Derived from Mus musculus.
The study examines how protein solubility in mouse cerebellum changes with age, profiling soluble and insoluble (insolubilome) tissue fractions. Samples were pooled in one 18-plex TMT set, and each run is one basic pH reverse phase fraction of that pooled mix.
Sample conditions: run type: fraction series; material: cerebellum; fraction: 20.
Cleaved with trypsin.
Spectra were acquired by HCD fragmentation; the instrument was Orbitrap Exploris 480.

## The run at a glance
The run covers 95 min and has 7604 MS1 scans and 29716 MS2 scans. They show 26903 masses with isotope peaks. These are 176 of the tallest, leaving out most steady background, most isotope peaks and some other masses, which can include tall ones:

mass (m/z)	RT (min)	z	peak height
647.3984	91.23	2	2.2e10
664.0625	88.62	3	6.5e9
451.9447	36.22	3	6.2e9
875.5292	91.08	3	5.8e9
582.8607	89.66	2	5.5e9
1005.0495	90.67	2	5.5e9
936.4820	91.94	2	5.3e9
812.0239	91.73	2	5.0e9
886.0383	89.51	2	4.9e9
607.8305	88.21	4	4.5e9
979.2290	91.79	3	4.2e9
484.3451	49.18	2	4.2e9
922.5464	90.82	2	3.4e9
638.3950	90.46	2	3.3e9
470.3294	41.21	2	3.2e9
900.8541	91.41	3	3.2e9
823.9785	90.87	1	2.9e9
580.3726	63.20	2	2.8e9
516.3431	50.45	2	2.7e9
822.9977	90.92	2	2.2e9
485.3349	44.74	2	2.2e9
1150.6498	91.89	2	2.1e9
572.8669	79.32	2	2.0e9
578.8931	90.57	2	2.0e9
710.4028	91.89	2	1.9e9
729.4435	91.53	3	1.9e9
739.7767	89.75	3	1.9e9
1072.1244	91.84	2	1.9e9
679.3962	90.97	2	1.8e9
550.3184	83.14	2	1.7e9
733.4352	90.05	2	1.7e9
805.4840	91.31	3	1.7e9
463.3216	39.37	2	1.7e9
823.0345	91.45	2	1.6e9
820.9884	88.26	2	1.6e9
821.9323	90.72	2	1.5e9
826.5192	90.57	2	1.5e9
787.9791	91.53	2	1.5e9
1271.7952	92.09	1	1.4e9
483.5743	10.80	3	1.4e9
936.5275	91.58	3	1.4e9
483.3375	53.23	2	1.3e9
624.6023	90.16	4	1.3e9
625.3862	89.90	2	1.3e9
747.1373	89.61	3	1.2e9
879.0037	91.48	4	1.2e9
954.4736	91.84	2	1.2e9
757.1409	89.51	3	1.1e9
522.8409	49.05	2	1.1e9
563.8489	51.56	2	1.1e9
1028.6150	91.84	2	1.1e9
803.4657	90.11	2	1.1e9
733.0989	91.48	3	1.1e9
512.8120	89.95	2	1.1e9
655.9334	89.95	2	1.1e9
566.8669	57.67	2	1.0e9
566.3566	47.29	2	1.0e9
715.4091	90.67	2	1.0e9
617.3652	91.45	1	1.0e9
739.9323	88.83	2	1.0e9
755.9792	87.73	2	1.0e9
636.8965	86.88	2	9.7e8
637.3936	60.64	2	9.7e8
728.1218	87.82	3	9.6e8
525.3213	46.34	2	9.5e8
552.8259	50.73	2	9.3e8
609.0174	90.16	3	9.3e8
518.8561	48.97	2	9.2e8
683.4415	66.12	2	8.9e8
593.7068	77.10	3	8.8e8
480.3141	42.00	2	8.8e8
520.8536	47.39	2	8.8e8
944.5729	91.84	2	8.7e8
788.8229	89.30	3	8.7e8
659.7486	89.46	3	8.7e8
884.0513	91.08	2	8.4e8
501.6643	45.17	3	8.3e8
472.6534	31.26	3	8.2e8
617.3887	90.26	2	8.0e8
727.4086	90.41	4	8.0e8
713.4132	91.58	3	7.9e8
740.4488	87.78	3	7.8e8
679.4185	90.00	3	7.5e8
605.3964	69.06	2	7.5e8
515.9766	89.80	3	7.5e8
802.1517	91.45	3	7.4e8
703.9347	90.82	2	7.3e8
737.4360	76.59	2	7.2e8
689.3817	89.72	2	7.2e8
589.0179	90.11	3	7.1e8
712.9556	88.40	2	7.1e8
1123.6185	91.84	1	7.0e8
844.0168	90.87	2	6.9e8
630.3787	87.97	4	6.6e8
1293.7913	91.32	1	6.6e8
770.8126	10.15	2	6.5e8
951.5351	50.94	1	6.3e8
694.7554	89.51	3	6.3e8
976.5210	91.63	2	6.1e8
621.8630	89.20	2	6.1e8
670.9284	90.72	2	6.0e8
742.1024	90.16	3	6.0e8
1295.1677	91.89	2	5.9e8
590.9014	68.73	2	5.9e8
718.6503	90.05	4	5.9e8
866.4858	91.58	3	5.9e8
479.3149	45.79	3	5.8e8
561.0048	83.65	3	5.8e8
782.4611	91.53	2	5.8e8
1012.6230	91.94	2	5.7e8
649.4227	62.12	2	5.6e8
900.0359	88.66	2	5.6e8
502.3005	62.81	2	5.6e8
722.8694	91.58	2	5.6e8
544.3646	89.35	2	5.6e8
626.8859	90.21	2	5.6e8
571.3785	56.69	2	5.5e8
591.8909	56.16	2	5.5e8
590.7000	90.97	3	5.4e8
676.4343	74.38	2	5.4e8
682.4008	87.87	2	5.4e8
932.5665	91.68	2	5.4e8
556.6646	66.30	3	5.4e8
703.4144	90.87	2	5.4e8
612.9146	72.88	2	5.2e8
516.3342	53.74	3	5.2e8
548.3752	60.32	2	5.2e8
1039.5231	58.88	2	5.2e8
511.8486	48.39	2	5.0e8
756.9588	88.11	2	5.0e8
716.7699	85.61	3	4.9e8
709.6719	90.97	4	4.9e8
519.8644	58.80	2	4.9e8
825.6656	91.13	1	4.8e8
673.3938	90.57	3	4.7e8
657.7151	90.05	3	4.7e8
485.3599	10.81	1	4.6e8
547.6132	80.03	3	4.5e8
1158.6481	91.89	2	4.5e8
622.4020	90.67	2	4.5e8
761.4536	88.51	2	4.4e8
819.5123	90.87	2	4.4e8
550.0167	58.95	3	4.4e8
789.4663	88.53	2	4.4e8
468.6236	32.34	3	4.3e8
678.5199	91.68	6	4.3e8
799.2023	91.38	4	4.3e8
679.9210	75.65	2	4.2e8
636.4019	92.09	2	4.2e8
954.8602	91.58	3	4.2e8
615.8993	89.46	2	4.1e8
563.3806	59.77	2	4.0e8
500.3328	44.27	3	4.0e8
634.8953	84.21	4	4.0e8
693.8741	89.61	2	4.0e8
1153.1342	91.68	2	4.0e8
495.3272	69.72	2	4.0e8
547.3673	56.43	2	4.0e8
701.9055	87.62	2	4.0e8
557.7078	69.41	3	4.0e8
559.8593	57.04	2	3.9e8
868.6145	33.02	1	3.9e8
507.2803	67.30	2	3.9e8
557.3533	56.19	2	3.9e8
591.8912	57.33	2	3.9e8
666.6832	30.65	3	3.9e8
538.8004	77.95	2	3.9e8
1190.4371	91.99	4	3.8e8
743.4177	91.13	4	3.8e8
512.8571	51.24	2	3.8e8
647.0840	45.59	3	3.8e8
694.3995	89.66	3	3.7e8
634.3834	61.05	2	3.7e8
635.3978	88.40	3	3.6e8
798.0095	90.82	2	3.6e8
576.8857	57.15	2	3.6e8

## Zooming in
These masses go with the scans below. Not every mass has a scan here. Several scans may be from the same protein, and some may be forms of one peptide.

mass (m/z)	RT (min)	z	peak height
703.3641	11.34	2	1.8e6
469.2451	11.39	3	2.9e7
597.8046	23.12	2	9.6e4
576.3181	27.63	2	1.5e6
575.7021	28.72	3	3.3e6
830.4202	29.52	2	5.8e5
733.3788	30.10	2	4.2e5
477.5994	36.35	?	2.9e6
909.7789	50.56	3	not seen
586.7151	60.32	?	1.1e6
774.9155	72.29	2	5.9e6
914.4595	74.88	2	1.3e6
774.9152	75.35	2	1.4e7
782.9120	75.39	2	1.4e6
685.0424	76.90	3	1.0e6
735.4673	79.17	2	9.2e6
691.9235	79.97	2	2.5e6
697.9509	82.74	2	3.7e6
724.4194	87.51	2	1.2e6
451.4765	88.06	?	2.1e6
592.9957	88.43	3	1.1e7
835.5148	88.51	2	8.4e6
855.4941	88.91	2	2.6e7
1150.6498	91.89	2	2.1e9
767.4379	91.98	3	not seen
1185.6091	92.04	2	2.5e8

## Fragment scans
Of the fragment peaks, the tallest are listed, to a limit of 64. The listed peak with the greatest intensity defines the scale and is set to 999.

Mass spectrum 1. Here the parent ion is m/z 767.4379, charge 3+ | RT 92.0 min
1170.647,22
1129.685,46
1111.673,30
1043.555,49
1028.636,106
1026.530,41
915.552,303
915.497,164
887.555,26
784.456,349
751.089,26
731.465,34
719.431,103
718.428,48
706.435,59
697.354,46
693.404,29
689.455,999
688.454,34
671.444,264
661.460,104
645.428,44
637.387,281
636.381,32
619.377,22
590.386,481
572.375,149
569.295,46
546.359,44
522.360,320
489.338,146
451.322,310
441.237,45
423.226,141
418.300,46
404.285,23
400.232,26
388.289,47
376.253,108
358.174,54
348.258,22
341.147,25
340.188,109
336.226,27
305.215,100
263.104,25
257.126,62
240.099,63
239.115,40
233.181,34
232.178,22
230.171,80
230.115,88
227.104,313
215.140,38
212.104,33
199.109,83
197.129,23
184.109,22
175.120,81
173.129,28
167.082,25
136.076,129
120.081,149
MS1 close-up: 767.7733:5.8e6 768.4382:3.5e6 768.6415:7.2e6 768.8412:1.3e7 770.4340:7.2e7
Shortlist:
1) [TMTpro]-ALTVPELTQQMFDAK[TMTpro], confident, 99%
Peak labels: 689.455 b4 | 590.386 b3 | 784.456 y4 | 522.360 y2 | 227.104 PE internal | 451.322 y1 | 915.552 b6 | 637.387 y3 | 671.444 b4-H2O | 915.497 y5 | 120.081 immonium F | 572.375 b3-H2O | 489.338 b2 | 340.188 PEL internal | 376.253 b1 | 1028.636 b7 | 661.460 a4 | 305.215 tag ion | 230.115 TQ internal | 199.109 PE-CO internal | 257.126 QQ internal | 358.174 TQQ internal | 1043.555 y6 | 697.354 PELTQQ internal | 1129.685 b8 | 569.295 PELTQ internal | 441.237 PELT internal | 1026.530 y6-NH3 | 215.140 LT internal | 212.104 TQ-H2O internal | 1111.673 b8-H2O | 887.555 a6 | 263.104 FD internal | 197.129 VP internal | 348.258 a1 | 619.377 y3-H2O

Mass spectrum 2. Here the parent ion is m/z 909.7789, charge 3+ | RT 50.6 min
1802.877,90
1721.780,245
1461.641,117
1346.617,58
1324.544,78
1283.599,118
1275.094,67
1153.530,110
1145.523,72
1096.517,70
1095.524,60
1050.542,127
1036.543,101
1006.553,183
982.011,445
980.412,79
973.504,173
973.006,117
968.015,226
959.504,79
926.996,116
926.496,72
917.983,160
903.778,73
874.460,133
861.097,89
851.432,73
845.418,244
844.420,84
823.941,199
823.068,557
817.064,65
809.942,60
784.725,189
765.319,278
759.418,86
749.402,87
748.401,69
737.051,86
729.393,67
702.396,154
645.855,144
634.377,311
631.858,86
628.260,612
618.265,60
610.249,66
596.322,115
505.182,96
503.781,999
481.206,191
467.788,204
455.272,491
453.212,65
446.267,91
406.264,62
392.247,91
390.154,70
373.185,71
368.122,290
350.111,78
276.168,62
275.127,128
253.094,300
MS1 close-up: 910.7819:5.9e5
Shortlist:
1) [TMTpro]-TVETRDGQVINETSQHHDDLE, confident, 99%
Peak labels: 503.781 b6++ | 628.260 y5 | 982.011 b15++ | 634.377 b3 | 253.094 HD internal | 368.122 HDD internal | 765.319 y6 | 1721.780 y15 | 823.941 b12++ | 481.206 HDDL internal | 1006.553 b6 | 973.504 b15-NH3++ | 917.983 b14++ | 702.396 b10++ | 645.855 b9++ | 874.460 b13++ | 275.127 HH internal | 1050.542 b16++ | 973.006 b15-H2O++ | 596.322 b8++ | 505.182 HHDD internal | 446.267 b5++ | 759.418 b11++ | 980.412 y8 | 1324.544 y11 | 903.778 precursor-H2O+++ | 373.185 TRD internal | 390.154 HHD internal | 610.249 y5-H2O | 406.264 b1

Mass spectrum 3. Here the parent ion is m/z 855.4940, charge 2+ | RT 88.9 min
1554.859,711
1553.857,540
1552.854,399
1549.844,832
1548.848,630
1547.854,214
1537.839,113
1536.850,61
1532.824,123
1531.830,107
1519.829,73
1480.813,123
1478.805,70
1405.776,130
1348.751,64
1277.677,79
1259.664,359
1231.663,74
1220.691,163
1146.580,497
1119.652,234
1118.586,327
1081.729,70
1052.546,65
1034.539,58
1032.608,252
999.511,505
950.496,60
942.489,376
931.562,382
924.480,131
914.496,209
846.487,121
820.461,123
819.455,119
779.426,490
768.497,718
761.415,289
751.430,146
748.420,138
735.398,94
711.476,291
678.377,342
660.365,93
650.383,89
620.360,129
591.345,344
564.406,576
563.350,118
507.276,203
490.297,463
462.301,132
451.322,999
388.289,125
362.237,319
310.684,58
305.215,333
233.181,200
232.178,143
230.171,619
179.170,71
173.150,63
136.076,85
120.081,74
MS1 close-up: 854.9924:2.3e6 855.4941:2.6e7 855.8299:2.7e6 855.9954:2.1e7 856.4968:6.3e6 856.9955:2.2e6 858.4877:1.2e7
Shortlist:
1) [TMTpro]-GQTSTYGFLK[TMTpro], confident, 99%
Peak labels: 451.322 y1 | 768.497 y4 | 564.406 y2 | 999.511 b7 | 1146.580 b8 | 779.426 b5 | 490.297 b2 | 931.562 y5 | 942.489 b6 | 1259.664 b9 | 591.345 b3 | 678.377 b4 | 305.215 tag ion | 1118.586 a8 | 362.237 b1 | 711.476 y3 | 761.415 b5-H2O | 1032.608 y6 | 914.496 a6 | 1220.691 y8 | 751.430 a5 | 462.301 a2 | 924.480 b6-H2O | 846.487 precursor-H2O++ | 563.350 a3 | 660.365 b4-H2O | 650.383 a4 | 136.076 immonium Y | 120.081 immonium F | 1231.663 a9 | 1348.751 y9

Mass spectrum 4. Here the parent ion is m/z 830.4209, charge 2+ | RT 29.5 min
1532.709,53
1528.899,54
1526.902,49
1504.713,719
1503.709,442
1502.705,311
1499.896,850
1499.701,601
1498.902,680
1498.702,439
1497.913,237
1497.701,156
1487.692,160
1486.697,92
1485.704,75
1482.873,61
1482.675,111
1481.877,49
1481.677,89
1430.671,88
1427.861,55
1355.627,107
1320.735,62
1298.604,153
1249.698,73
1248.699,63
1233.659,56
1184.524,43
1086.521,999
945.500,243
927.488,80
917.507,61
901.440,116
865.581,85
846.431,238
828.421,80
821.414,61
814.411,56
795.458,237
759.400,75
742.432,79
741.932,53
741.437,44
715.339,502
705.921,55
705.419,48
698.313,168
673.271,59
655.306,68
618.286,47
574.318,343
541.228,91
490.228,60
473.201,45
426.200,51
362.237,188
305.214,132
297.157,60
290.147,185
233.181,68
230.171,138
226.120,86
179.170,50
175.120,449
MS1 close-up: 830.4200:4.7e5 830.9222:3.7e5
Shortlist:
1) [TMTpro]-GPDGQSVPQAEDR, confident, 99%
Peak labels: 1086.521 y10 | 715.339 y6 | 175.120 y1 | 574.318 b3 | 945.500 b7 | 846.431 b6 | 362.237 b1 | 290.147 y2 | 698.313 y6-NH3 | 1298.604 y12 | 305.214 tag ion | 901.440 y8 | 541.228 PQAED internal | 828.421 b6-H2O | 927.488 b7-H2O | 759.400 b5 | 917.507 a7 | 821.414 precursor-H2O++ | 297.157 PQA internal | 490.228 y4 | 814.411 y7 | 426.200 PQAE internal | 618.286 y5 | 473.201 y4-NH3 | 1184.524 y11-NH3

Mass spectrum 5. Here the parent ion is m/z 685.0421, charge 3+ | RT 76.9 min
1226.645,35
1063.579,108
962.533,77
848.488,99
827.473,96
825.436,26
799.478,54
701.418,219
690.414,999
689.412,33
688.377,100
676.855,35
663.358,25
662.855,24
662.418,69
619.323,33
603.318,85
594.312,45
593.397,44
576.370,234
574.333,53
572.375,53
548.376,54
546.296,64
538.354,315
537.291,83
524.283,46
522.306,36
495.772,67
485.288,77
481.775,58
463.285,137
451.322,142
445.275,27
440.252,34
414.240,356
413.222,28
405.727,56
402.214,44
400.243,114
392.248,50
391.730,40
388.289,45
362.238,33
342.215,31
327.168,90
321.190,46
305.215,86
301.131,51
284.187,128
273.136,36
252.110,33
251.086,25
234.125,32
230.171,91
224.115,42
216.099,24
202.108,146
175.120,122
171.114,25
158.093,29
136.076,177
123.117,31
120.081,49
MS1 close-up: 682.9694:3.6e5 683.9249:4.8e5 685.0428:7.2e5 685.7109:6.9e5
Shortlist:
1) [TMTpro]-GTINHYTNFYSK[TMTpro], confident, 99%
Peak labels: 690.414 b4 | 414.240 b5++ | 538.354 y2 | 576.370 b3 | 701.418 y3 | 136.076 immonium Y | 451.322 y1 | 463.285 b2 | 1063.579 y6 | 848.488 y4 | 827.473 b5 | 305.215 tag ion | 603.318 b8++ | 537.291 b7-H2O++ | 962.533 y5 | 662.418 a4 | 495.772 b6++ | 546.296 b7++ | 405.727 b5-NH3++ | 799.478 a5 | 548.376 a3 | 301.131 HY internal | 120.081 immonium F | 594.312 b8-H2O++ | 224.115 NH-CO internal | 273.136 HY-CO internal | 1226.645 y7 | 676.855 b9++ | 362.238 b1 | 252.110 NH internal | 445.275 b2-H2O | 216.099 TN internal

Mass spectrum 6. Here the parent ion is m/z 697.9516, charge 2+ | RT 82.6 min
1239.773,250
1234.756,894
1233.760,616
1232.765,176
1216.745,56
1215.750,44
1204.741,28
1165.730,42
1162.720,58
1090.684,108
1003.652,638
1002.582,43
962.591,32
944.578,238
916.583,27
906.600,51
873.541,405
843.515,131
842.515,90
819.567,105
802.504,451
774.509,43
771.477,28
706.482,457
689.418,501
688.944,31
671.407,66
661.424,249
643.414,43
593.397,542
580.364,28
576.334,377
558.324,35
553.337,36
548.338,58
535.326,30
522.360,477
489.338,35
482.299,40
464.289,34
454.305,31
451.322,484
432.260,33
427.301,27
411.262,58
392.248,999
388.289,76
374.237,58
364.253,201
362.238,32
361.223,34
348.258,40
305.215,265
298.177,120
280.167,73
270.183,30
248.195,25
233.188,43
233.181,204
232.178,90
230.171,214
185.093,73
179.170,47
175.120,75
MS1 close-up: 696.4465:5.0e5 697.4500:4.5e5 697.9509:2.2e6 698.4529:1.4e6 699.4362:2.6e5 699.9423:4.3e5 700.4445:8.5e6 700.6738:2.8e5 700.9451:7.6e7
Shortlist:
1) [TMTpro]-SPSILAAK[TMTpro], confident, 99%
Peak labels: 392.248 b1 | 1003.652 y7 | 593.397 y3 | 689.418 b4 | 451.322 y1 | 522.360 y2 | 706.482 y4 | 802.504 b5 | 873.541 b6 | 576.334 b3 | 305.215 tag ion | 661.424 a4 | 944.578 b7 | 364.253 a1 | 298.177 PSI internal | 819.567 y5 | 185.093 PS internal | 280.167 PSI-H2O internal | 671.407 b4-H2O | 548.338 a3 | 411.262 PSIL internal | 906.600 y6 | 774.509 a5 | 482.299 PSILA internal | 553.337 PSILAA internal | 558.324 b3-H2O | 688.944 precursor-H2O++ | 916.583 a7

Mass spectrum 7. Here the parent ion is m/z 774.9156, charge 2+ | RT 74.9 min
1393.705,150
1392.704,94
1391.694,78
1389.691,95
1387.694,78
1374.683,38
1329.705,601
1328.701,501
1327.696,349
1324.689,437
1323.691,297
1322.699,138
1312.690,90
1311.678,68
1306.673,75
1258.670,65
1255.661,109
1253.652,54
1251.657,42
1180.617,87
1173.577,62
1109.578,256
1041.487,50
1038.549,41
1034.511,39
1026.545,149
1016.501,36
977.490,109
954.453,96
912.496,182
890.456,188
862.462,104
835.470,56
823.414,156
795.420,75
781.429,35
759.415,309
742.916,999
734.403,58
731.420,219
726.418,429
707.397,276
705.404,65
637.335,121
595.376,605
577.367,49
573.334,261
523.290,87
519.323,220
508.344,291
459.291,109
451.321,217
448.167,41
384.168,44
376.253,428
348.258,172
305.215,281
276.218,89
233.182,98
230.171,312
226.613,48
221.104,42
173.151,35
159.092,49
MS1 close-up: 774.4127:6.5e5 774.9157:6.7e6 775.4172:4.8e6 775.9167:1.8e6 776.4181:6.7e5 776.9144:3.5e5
Shortlist:
1) [TMTpro]-AM[Oxidation]NWMSGK[TMTpro], confident, 99%
Peak labels: 742.916 precursor-CH4SO++ | 595.376 y3 | 726.418 y4 | 376.253 b1 | 759.415 b4-CH4SO | 508.344 y2 | 305.215 tag ion | 573.334 b3-CH4SO | 1109.578 y7-CH4SO | 451.321 y1 | 890.456 b5-CH4SO | 912.496 y5 | 348.258 a1 | 823.414 b4 | 1026.545 y6 | 637.335 b3 | 459.291 b2-CH4SO | 977.490 b6-CH4SO | 954.453 b5 | 523.290 b2 | 795.420 a4 | 1173.577 y7 | 1041.487 b6 | 577.367 y3-H2O | 159.092 immonium W | 448.167 M[Oxidation]NW internal | 1034.511 b7-CH4SO

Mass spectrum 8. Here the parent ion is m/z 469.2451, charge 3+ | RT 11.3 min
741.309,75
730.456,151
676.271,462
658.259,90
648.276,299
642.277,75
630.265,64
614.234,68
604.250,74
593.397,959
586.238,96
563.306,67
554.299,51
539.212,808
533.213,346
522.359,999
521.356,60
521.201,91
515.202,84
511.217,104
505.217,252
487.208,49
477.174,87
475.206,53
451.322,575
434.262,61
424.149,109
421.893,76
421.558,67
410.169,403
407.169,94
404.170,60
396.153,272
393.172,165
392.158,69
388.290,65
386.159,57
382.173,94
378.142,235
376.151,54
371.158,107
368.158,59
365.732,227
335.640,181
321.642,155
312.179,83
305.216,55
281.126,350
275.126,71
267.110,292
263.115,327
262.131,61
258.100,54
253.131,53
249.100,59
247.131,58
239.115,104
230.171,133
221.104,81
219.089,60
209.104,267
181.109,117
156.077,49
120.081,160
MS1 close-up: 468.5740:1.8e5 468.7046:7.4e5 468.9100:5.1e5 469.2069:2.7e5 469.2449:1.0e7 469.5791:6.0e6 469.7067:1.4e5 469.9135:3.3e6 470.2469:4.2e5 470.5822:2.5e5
Shortlist:
1) [Acetyl]-THEEHHAAK[TMTpro], confident, 99%
Peak labels: 522.359 y2 | 593.397 y3 | 539.212 b4 | 451.322 y1 | 676.271 b5 | 410.169 b3 | 281.126 b2 | 533.213 HEEH internal | 263.115 b2-H2O | 648.276 a5 | 267.110 HE internal | 396.153 HEE internal | 209.104 HA internal | 378.142 HEE-H2O internal | 365.732 y4++ | 730.456 y4 | 181.109 HA-CO internal | 511.217 a4 | 239.115 HE-CO internal | 407.169 b6++ | 382.173 a3 | 521.201 b4-H2O | 658.259 b5-H2O | 421.893 y8+++ 13C | 275.126 HH internal | 392.158 b3-H2O | 421.558 y8+++ | 563.306 y7++ | 434.262 y5++ | 404.170 EHH internal | 249.100 HE-H2O internal | 247.131 HH-CO internal | 386.159 EHH-H2O internal | 305.216 tag ion | 253.131 a2 | 475.206 EHHA internal | 554.299 y7-H2O++

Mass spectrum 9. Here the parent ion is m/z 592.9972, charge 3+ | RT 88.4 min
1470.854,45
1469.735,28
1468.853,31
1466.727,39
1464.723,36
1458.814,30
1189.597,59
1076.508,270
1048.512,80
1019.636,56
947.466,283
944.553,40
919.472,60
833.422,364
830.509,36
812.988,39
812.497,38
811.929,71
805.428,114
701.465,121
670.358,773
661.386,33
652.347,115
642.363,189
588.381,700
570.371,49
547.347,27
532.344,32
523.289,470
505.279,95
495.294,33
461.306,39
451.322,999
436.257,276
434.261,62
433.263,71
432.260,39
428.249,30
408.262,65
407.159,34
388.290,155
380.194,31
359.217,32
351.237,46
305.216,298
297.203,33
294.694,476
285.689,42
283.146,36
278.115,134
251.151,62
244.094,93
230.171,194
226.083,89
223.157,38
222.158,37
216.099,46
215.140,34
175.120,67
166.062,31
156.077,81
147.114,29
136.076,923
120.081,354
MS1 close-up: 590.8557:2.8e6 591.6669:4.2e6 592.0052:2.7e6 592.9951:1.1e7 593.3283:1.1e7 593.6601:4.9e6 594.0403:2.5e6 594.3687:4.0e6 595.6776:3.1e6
Shortlist:
1) [TMTpro]-MSFYNELHK[TMTpro], confident, 99%
Peak labels: 451.322 y1 | 136.076 immonium Y | 670.358 b3 | 588.381 y2 | 294.694 y2++ | 523.289 b2 | 833.422 b4 | 120.081 immonium F | 305.216 tag ion | 947.466 b5 | 436.257 b1 | 1076.508 b6 | 642.363 a3 | 278.115 YN internal | 701.465 y3 | 652.347 b3-H2O | 805.428 a4 | 505.279 b2-H2O | 244.094 NE internal | 226.083 NE-H2O internal | 1048.512 a6 | 408.262 a1 | 251.151 LH internal | 919.472 a5 | 1189.597 b7 | 570.371 y2-H2O | 351.237 y3++ | 216.099 NE-CO internal | 944.553 y5 | 812.497 y4-H2O | 223.157 LH-CO internal | 830.509 y4 | 407.159 YNE internal | 495.294 a2 | 380.194 ELH internal

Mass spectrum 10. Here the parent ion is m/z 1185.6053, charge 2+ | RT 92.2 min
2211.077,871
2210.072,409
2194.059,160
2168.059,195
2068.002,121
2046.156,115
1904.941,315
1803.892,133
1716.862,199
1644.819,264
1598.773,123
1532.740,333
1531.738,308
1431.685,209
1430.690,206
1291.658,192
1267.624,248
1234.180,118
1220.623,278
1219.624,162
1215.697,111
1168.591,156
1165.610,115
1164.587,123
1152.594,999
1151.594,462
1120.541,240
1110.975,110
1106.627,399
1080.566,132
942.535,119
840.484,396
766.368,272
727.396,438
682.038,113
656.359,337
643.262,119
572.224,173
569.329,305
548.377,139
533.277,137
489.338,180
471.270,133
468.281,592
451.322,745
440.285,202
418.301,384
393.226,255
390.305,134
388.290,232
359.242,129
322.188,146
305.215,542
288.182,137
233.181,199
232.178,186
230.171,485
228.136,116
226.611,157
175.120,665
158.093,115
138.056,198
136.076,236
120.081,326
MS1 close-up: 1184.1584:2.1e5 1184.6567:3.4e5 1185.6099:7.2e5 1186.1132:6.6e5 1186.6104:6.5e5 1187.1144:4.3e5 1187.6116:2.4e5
Shortlist:
1) [TMTpro]-YTSALTYDAVQVMTEAFR, fairly confident, 95%
Peak labels: 175.120 y1 | 468.281 b1 | 305.215 tag ion | 1151.594 y10 | 727.396 b4 | 840.484 b5 | 656.359 b3 | 120.081 immonium F | 569.329 b2 | 393.226 y3 | 136.076 immonium Y | 440.285 a1 | 1219.624 b8 | 322.188 y2 | 1080.566 y9 | 158.093 y1-NH3

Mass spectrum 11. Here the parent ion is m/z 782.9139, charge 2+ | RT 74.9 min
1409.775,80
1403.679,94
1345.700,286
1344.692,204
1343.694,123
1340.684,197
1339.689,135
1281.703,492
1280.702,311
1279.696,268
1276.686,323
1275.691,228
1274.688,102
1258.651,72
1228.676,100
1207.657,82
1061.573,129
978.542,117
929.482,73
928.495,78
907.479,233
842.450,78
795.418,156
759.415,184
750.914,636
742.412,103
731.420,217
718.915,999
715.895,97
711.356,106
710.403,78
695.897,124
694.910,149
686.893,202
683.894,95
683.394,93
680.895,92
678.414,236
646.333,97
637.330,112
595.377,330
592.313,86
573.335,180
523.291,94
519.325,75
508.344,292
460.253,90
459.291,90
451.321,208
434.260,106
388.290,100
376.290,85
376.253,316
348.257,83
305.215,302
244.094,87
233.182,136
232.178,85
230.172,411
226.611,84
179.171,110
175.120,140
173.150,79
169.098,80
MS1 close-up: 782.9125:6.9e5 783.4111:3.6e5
Relative to scan 7, the neutral mass is about 16.00 Da heavier. Shared peaks include scan 7's b1, b2, b3, y1, y2 and y3. Shifted by that mass: that scan's y4 to 742.412, y5 to 928.495.
Shortlist:
1) [TMTpro]-AM[Oxidation]NWM[Oxidation]SGK[TMTpro], fairly confident, 90%
Peak labels: 750.914 precursor-CH4SO++ | 595.377 y3 | 376.253 b1 | 305.215 tag ion | 508.344 y2 | 678.414 y4-CH4SO | 451.321 y1 | 759.415 b4-CH4SO | 573.335 b3-CH4SO | 978.542 y6-CH4SO | 637.330 b3 | 742.412 y4 | 523.291 b2 | 459.291 b2-CH4SO | 348.257 a1 | 928.495 y5

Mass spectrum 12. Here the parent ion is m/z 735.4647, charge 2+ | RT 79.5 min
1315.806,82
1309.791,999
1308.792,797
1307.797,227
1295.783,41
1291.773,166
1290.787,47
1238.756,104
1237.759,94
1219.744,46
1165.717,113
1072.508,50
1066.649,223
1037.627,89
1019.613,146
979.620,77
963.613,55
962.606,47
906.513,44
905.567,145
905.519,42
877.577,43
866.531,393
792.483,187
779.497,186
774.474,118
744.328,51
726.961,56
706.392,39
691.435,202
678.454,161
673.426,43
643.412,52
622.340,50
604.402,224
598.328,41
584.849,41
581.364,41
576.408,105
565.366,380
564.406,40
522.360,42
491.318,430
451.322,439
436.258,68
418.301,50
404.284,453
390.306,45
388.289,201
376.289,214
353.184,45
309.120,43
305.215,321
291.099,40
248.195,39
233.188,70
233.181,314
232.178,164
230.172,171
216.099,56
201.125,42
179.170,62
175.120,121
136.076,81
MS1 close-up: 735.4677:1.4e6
Shortlist:
1) [TMTpro]-VSISTLNK[TMTpro], confident, 99%
Peak labels: 404.284 b1 | 451.322 y1 | 491.318 b2 | 866.531 y5 | 565.366 y2 | 305.215 tag ion | 604.402 b3 | 1066.649 y7 | 376.289 a1 | 691.435 b4 | 792.483 b5 | 779.497 y4 | 678.454 y3 | 1019.613 b7 | 905.567 b6 | 774.474 b5-H2O | 576.408 a3 | 979.620 y6 | 673.426 b4-H2O | 877.577 a6 | 201.125 SI internal

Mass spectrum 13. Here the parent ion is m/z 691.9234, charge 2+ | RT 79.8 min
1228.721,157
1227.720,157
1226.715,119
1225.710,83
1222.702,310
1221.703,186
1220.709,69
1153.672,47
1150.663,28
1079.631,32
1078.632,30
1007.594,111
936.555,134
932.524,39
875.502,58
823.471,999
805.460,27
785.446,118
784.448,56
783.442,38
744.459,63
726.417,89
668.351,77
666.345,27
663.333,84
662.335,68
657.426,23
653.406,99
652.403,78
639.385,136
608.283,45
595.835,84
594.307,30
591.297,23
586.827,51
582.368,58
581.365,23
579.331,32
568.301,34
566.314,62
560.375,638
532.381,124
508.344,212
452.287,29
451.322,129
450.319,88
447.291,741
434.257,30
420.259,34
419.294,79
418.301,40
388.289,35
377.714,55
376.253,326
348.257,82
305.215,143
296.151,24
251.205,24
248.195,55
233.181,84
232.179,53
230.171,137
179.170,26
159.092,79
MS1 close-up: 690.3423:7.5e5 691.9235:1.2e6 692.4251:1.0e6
Shortlist:
1) [TMTpro]-AALPSMGK[TMTpro], confident, 99%
Peak labels: 823.471 y5 | 447.291 b2 | 560.375 b3 | 376.253 b1 | 508.344 y2 | 305.215 tag ion | 639.385 y3 | 936.555 y6 | 451.322 y1 | 532.381 a3 | 1007.594 y7 | 726.417 y4 | 348.257 a1 | 419.294 a2 | 744.459 b5 | 875.502 b6 | 932.524 b7 | 805.460 y5-H2O | 657.426 b4

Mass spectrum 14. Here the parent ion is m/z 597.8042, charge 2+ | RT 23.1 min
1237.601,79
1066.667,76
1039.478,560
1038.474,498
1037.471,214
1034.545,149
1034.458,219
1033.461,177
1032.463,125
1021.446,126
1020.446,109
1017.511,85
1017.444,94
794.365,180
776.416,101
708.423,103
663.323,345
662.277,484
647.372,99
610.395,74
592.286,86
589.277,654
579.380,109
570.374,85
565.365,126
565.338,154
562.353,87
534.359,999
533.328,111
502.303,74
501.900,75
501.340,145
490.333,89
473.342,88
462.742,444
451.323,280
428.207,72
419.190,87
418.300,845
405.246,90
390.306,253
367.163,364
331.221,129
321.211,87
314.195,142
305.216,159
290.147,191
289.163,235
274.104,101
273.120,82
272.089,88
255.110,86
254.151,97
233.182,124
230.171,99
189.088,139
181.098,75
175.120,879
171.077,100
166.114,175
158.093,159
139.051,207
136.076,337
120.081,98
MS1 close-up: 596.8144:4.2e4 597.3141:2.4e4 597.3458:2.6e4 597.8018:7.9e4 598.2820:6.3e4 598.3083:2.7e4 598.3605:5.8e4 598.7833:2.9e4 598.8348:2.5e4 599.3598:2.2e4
Shortlist:
1) [TMTpro]-LDNEEDR, confident, 99%
Peak labels: 175.120 y1 | 418.300 b1 | 662.277 y5 | 390.306 a1 | 290.147 y2 | 158.093 y1-NH3 | 305.216 tag ion | 533.328 b2 | 776.416 b4 | 647.372 b3 | 419.190 y3 | 273.120 y2-NH3

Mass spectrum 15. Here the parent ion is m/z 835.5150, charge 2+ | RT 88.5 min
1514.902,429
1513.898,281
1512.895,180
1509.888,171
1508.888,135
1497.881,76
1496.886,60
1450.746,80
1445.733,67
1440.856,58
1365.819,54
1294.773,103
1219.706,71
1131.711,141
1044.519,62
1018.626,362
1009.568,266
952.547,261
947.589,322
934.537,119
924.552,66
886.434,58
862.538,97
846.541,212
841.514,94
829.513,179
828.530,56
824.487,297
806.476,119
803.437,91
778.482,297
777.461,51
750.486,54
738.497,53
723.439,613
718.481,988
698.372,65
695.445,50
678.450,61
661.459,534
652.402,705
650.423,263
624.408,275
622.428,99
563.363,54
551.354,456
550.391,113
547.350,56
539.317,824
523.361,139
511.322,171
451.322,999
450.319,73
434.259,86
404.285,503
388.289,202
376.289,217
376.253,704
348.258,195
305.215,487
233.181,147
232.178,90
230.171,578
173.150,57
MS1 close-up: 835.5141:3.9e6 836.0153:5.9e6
Shortlist:
1) [TMTpro]-AYIATQGPLK[TMTpro], confident, 99%
Peak labels: 451.322 y1 | 718.481 y4 | 539.317 b2 | 652.402 b3 | 376.253 b1 | 723.439 b4 | 661.459 y3 | 305.215 tag ion | 1018.626 y7 | 947.589 y6 | 824.487 b5 | 624.408 a3 | 1009.568 b7 | 952.547 b6 | 846.541 y5 | 348.258 a1 | 829.513 y5-NH3 | 511.322 a2 | 1131.711 y8 | 934.537 b6-H2O | 806.476 b5-H2O | 1294.773 y9 | 1219.706 b9 | 924.552 a6 | 695.445 a4

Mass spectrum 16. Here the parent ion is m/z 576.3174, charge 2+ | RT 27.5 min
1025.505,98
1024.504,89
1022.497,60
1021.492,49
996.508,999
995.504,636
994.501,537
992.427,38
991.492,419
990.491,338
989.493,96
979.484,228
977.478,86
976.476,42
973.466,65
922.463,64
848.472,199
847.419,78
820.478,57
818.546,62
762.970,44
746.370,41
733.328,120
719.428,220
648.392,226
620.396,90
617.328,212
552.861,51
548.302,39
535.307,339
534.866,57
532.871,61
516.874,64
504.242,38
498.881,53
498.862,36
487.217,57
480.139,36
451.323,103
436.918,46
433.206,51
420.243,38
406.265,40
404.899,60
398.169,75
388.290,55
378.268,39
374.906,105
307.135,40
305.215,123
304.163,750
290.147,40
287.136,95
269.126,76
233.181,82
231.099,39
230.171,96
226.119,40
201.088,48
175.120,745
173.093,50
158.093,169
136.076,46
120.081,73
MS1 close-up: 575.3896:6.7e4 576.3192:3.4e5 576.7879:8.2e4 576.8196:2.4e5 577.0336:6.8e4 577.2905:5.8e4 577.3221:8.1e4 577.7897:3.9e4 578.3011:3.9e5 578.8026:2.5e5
Shortlist:
1) [TMTpro]-TEIAEER, confident, 99%
Peak labels: 304.163 y2 | 175.120 y1 | 535.307 b2 | 648.392 b3 | 719.428 b4 | 617.328 y5 | 848.472 b5 | 158.093 y1-NH3 | 305.215 tag ion | 287.136 y2-NH3 | 620.396 a3 | 487.217 y4-NH3 | 820.478 a5 | 433.206 y3 | 746.370 y6 | 406.265 b1 | 378.268 a1 | 504.242 y4

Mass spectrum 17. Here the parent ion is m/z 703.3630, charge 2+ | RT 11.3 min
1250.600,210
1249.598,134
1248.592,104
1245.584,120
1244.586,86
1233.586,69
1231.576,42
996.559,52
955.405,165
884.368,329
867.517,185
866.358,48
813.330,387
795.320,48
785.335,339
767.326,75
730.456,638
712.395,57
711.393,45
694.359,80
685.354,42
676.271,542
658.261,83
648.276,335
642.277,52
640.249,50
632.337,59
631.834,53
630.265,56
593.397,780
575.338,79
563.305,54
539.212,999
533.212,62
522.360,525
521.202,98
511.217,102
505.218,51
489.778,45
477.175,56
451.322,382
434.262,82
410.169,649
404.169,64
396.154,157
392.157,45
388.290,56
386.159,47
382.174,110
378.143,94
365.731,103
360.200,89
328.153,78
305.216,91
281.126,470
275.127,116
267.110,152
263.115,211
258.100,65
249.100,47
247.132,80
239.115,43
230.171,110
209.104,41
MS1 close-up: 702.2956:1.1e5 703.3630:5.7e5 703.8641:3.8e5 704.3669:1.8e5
Same neutral mass as scan 8, in a different charge state and at about the same time. The peaks in common include scan 8's b5, y1, y2, y3, y4, y4++, y5++ and y7++.
Shortlist:
1) [Acetyl]-THEEHHAAK[TMTpro], confident, 99%
Peak labels: 539.212 b4 | 593.397 y3 | 410.169 b3 | 730.456 y4 | 676.271 b5 | 522.360 y2 | 281.126 b2 | 813.330 b6 | 451.322 y1 | 785.335 a6 | 648.276 a5 | 884.368 b7 | 263.115 b2-H2O | 867.517 y5 | 955.405 b8 | 396.154 HEE internal | 267.110 HE internal | 275.127 HH internal | 382.174 a3 | 365.731 y4++ | 511.217 a4 | 521.202 b4-H2O | 378.143 HEE-H2O internal | 305.216 tag ion | 658.261 b5-H2O | 434.262 y5++ | 247.132 HH-CO internal | 694.359 precursor-H2O++ | 404.169 EHH internal | 533.212 HEEH internal | 632.337 y8++ 13C | 563.305 y7++ | 631.834 y8++ | 996.559 y6 | 795.320 b6-H2O | 866.358 b7-H2O | 386.159 EHH-H2O internal | 249.100 HE-H2O internal | 489.778 y6-H2O++ | 392.157 b3-H2O | 239.115 HE-CO internal | 209.104 HA internal

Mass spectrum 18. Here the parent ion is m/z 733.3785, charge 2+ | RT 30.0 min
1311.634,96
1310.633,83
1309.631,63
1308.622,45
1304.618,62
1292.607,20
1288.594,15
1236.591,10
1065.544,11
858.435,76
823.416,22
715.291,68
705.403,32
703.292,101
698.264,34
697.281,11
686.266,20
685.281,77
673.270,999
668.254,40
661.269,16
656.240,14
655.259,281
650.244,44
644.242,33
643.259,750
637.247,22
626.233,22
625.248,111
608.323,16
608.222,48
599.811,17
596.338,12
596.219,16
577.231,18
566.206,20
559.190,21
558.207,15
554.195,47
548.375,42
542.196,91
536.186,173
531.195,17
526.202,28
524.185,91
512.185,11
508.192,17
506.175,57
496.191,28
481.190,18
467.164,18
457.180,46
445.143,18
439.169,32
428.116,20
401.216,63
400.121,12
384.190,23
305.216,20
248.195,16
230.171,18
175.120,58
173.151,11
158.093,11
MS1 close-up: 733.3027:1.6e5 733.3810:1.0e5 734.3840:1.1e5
Shortlist:
1) [TMTpro]-STDQSLEPER, fairly confident, 90%
Peak labels: 858.435 y7 | 401.216 y3 | 175.120 y1 | 384.190 y3-NH3 | 823.416 b5 | 305.216 tag ion | 608.323 b3 | 158.093 y1-NH3 | 1065.544 b7

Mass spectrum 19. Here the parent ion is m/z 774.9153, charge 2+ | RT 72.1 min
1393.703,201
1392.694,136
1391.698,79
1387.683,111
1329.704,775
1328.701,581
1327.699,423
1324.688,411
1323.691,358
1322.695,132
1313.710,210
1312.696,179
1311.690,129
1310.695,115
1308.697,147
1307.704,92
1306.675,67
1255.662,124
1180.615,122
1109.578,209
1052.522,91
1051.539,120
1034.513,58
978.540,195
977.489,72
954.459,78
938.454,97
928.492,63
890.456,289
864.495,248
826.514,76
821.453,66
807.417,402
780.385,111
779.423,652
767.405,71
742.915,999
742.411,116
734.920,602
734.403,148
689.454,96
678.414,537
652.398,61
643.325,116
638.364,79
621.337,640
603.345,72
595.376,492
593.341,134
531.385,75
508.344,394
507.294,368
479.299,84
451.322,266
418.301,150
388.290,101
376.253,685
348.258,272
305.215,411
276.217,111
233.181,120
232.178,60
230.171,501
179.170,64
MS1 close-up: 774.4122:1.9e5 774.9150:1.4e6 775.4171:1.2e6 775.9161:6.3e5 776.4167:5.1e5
The same precursor as scan 7, but 3 min earlier. A modification may sit on another residue here, which would move the fragments between the two sites. Shared peaks include that scan's b1, b5, y1, y2 and y3.
Shortlist:
1) [TMTpro]-AMNWM[Oxidation]SGK[TMTpro], confident, 99%
Peak labels: 742.915 precursor-CH4SO++ | 376.253 b1 | 779.423 a4 | 621.337 b3 | 678.414 y4-CH4SO | 595.376 y3 | 305.215 tag ion | 807.417 b4 | 508.344 y2 | 507.294 b2 | 890.456 b5-CH4SO | 348.258 a1 | 451.322 y1 | 864.495 y5-CH4SO | 1109.578 y7-CH4SO | 978.540 y6-CH4SO | 593.341 a3 | 742.411 y4 | 479.299 a2 | 954.459 b5 | 977.489 b6-CH4SO | 928.492 y5 | 1034.513 b7-CH4SO

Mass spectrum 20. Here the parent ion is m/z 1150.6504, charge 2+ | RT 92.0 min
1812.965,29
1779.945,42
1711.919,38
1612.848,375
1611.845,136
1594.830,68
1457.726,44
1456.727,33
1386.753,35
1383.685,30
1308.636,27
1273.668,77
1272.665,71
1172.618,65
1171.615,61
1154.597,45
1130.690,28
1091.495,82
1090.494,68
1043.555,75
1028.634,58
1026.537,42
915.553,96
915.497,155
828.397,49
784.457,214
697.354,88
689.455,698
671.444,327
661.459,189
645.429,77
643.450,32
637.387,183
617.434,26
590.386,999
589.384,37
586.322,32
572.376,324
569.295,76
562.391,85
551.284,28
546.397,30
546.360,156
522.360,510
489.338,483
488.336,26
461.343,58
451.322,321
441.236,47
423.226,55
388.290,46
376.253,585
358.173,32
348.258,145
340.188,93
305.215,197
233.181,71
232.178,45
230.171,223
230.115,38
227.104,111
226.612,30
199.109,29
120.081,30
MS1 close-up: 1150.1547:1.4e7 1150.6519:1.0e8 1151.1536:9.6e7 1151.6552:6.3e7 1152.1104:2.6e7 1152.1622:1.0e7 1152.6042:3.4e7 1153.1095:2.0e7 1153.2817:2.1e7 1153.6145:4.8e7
Same neutral mass as scan 1, at another charge and at about the same time. The peaks in common include that scan's b6, b7, y1, y2, y3, y4, y5 and y6.
Shortlist:
1) [TMTpro]-ALTVPELTQQMFDAK[TMTpro], confident, 99%
Peak labels: 590.386 b3 | 689.455 b4 | 376.253 b1 | 522.360 y2 | 489.338 b2 | 671.444 b4-H2O | 572.376 b3-H2O | 451.322 y1 | 784.457 y4 | 305.215 tag ion | 661.459 a4 | 637.387 y3 | 915.497 y5 | 348.258 a1 | 1611.845 y11 | 227.104 PE internal | 915.553 b6 | 340.188 PEL internal | 697.354 PELTQQ internal | 562.391 a3 | 1273.668 y8 13C | 569.295 PELTQ internal | 1043.555 y6 | 1272.665 y8 | 1594.830 y11-NH3 | 1172.618 y7 13C | 1171.615 y7 | 1028.634 b7 | 461.343 a2 | 441.236 PELT internal | 1154.597 y7-NH3 | 1026.537 y6-NH3 | 230.115 TQ internal | 358.173 TQQ internal | 120.081 immonium F | 199.109 PE-CO internal

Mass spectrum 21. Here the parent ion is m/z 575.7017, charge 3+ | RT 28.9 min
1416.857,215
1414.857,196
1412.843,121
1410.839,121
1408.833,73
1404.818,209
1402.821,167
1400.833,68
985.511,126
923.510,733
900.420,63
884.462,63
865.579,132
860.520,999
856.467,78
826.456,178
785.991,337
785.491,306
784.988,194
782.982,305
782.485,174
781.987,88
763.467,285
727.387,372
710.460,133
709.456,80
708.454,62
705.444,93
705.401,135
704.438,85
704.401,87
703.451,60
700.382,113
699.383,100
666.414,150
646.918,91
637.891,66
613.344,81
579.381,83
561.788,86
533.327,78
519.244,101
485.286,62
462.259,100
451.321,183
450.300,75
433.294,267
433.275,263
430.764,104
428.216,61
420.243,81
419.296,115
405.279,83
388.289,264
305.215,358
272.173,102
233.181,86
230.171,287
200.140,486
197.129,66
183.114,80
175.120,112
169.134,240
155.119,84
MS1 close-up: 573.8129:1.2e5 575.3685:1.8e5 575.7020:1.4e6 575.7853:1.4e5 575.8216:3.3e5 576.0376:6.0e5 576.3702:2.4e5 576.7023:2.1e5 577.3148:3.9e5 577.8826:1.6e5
Shortlist:
1) [TMTpro]-QK[TMTpro]PPSQK[TMTpro], confident, 99%
Peak labels: 860.520 y5 | 305.215 tag ion | 763.467 y4 | 433.294 b2++ | 433.275 b1 | 451.321 y1 | 666.414 y3 | 865.579 b2 | 430.764 y5++ | 646.918 y6++ | 579.381 y2 | 405.279 a1 | 637.891 b6++

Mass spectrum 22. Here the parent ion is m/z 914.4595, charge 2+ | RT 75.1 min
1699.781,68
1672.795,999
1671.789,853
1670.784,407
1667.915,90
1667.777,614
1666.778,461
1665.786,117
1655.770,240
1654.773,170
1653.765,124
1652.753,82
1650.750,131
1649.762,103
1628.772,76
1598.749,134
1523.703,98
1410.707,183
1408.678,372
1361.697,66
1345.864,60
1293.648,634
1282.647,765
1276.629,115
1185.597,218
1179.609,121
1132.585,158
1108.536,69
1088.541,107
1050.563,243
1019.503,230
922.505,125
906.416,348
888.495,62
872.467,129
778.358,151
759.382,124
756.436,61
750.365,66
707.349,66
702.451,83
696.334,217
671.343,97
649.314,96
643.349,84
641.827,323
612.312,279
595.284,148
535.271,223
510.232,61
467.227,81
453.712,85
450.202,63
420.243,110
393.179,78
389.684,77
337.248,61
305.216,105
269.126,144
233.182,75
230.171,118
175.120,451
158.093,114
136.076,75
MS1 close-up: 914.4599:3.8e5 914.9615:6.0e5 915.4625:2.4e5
Shortlist:
1) [TMTpro]-DDNEQLITQYER, confident, 99%
Peak labels: 1293.648 y10 | 175.120 y1 | 1408.678 y11 | 906.416 b5 | 1050.563 y8 | 1019.503 b6 | 535.271 b2 | 696.334 y5 | 1132.585 b7 | 778.358 b4 | 595.284 y4 | 922.505 y7 | 1179.609 y9 | 1276.629 y10-NH3 | 158.093 y1-NH3 | 420.243 b1 | 305.216 tag ion | 649.314 b3 | 467.227 y3 | 393.179 TQY internal | 136.076 immonium Y | 750.365 a4 | 1361.697 b9 | 450.202 y3-NH3

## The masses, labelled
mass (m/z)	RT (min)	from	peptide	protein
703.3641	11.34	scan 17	[Acetyl]-THEEHHAAK[TMTpro]	Pfkm
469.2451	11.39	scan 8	[Acetyl]-THEEHHAAK[TMTpro]	Pfkm
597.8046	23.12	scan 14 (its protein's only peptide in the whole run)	[TMTpro]-LDNEEDR	Grk3 (rests on one peptide)
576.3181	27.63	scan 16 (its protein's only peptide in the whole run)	[TMTpro]-TEIAEER	Sos2 (rests on one peptide)
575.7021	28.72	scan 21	[TMTpro]-QK[TMTpro]PPSQK[TMTpro]	Rbm15
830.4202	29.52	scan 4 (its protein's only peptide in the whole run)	[TMTpro]-GPDGQSVPQAEDR	Ank3 (rests on one peptide)
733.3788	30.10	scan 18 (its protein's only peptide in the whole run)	[TMTpro]-STDQSLEPER	Smc6 (rests on one peptide)
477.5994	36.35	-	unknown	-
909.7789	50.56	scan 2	[TMTpro]-TVETRDGQVINETSQHHDDLE	Vim
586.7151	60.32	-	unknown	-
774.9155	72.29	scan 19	[TMTpro]-AMNWM[Oxidation]SGK[TMTpro]	Pfkm
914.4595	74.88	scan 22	[TMTpro]-DDNEQLITQYER	Spag9
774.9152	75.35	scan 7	[TMTpro]-AM[Oxidation]NWMSGK[TMTpro]	Pfkm
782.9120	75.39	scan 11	[TMTpro]-AM[Oxidation]NWM[Oxidation]SGK[TMTpro]	Pfkm
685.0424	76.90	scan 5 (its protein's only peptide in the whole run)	[TMTpro]-GTINHYTNFYSK[TMTpro]	Cul7 (rests on one peptide)
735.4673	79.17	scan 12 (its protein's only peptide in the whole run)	[TMTpro]-VSISTLNK[TMTpro]	Negr1 (rests on one peptide)
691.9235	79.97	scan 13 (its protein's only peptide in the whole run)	[TMTpro]-AALPSMGK[TMTpro]	Iap (rests on one peptide)
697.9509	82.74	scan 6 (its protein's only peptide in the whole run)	[TMTpro]-SPSILAAK[TMTpro]	Znf385b (rests on one peptide)
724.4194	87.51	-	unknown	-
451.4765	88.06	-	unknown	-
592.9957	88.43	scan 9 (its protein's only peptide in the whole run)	[TMTpro]-MSFYNELHK[TMTpro]	Nup188 (rests on one peptide)
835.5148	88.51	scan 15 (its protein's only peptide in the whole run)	[TMTpro]-AYIATQGPLK[TMTpro]	Ptprg (rests on one peptide)
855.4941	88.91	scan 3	[TMTpro]-GQTSTYGFLK[TMTpro]	Rbm15
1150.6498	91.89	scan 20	[TMTpro]-ALTVPELTQQMFDAK[TMTpro]	Tubb4a (or a close relative)
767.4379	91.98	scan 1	[TMTpro]-ALTVPELTQQMFDAK[TMTpro]	Tubb4a (or a close relative)
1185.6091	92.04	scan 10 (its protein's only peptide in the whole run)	[TMTpro]-YTSALTYDAVQVMTEAFR	Gria2 (rests on one peptide)

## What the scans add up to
- Scans 3 and 21: 2 peptides of RNA-binding protein 15 (Rbm15, Q0VBL3). These scans cover residues 410-419 and 764-770 of its 962 residues.
- Scans 7, 8, 11, 17 and 19: 2 peptides of ATP-dependent 6-phosphofructokinase, muscle type (Pfkm, P47857). These scans cover residues 2-10 and 683-690 of its 780 residues.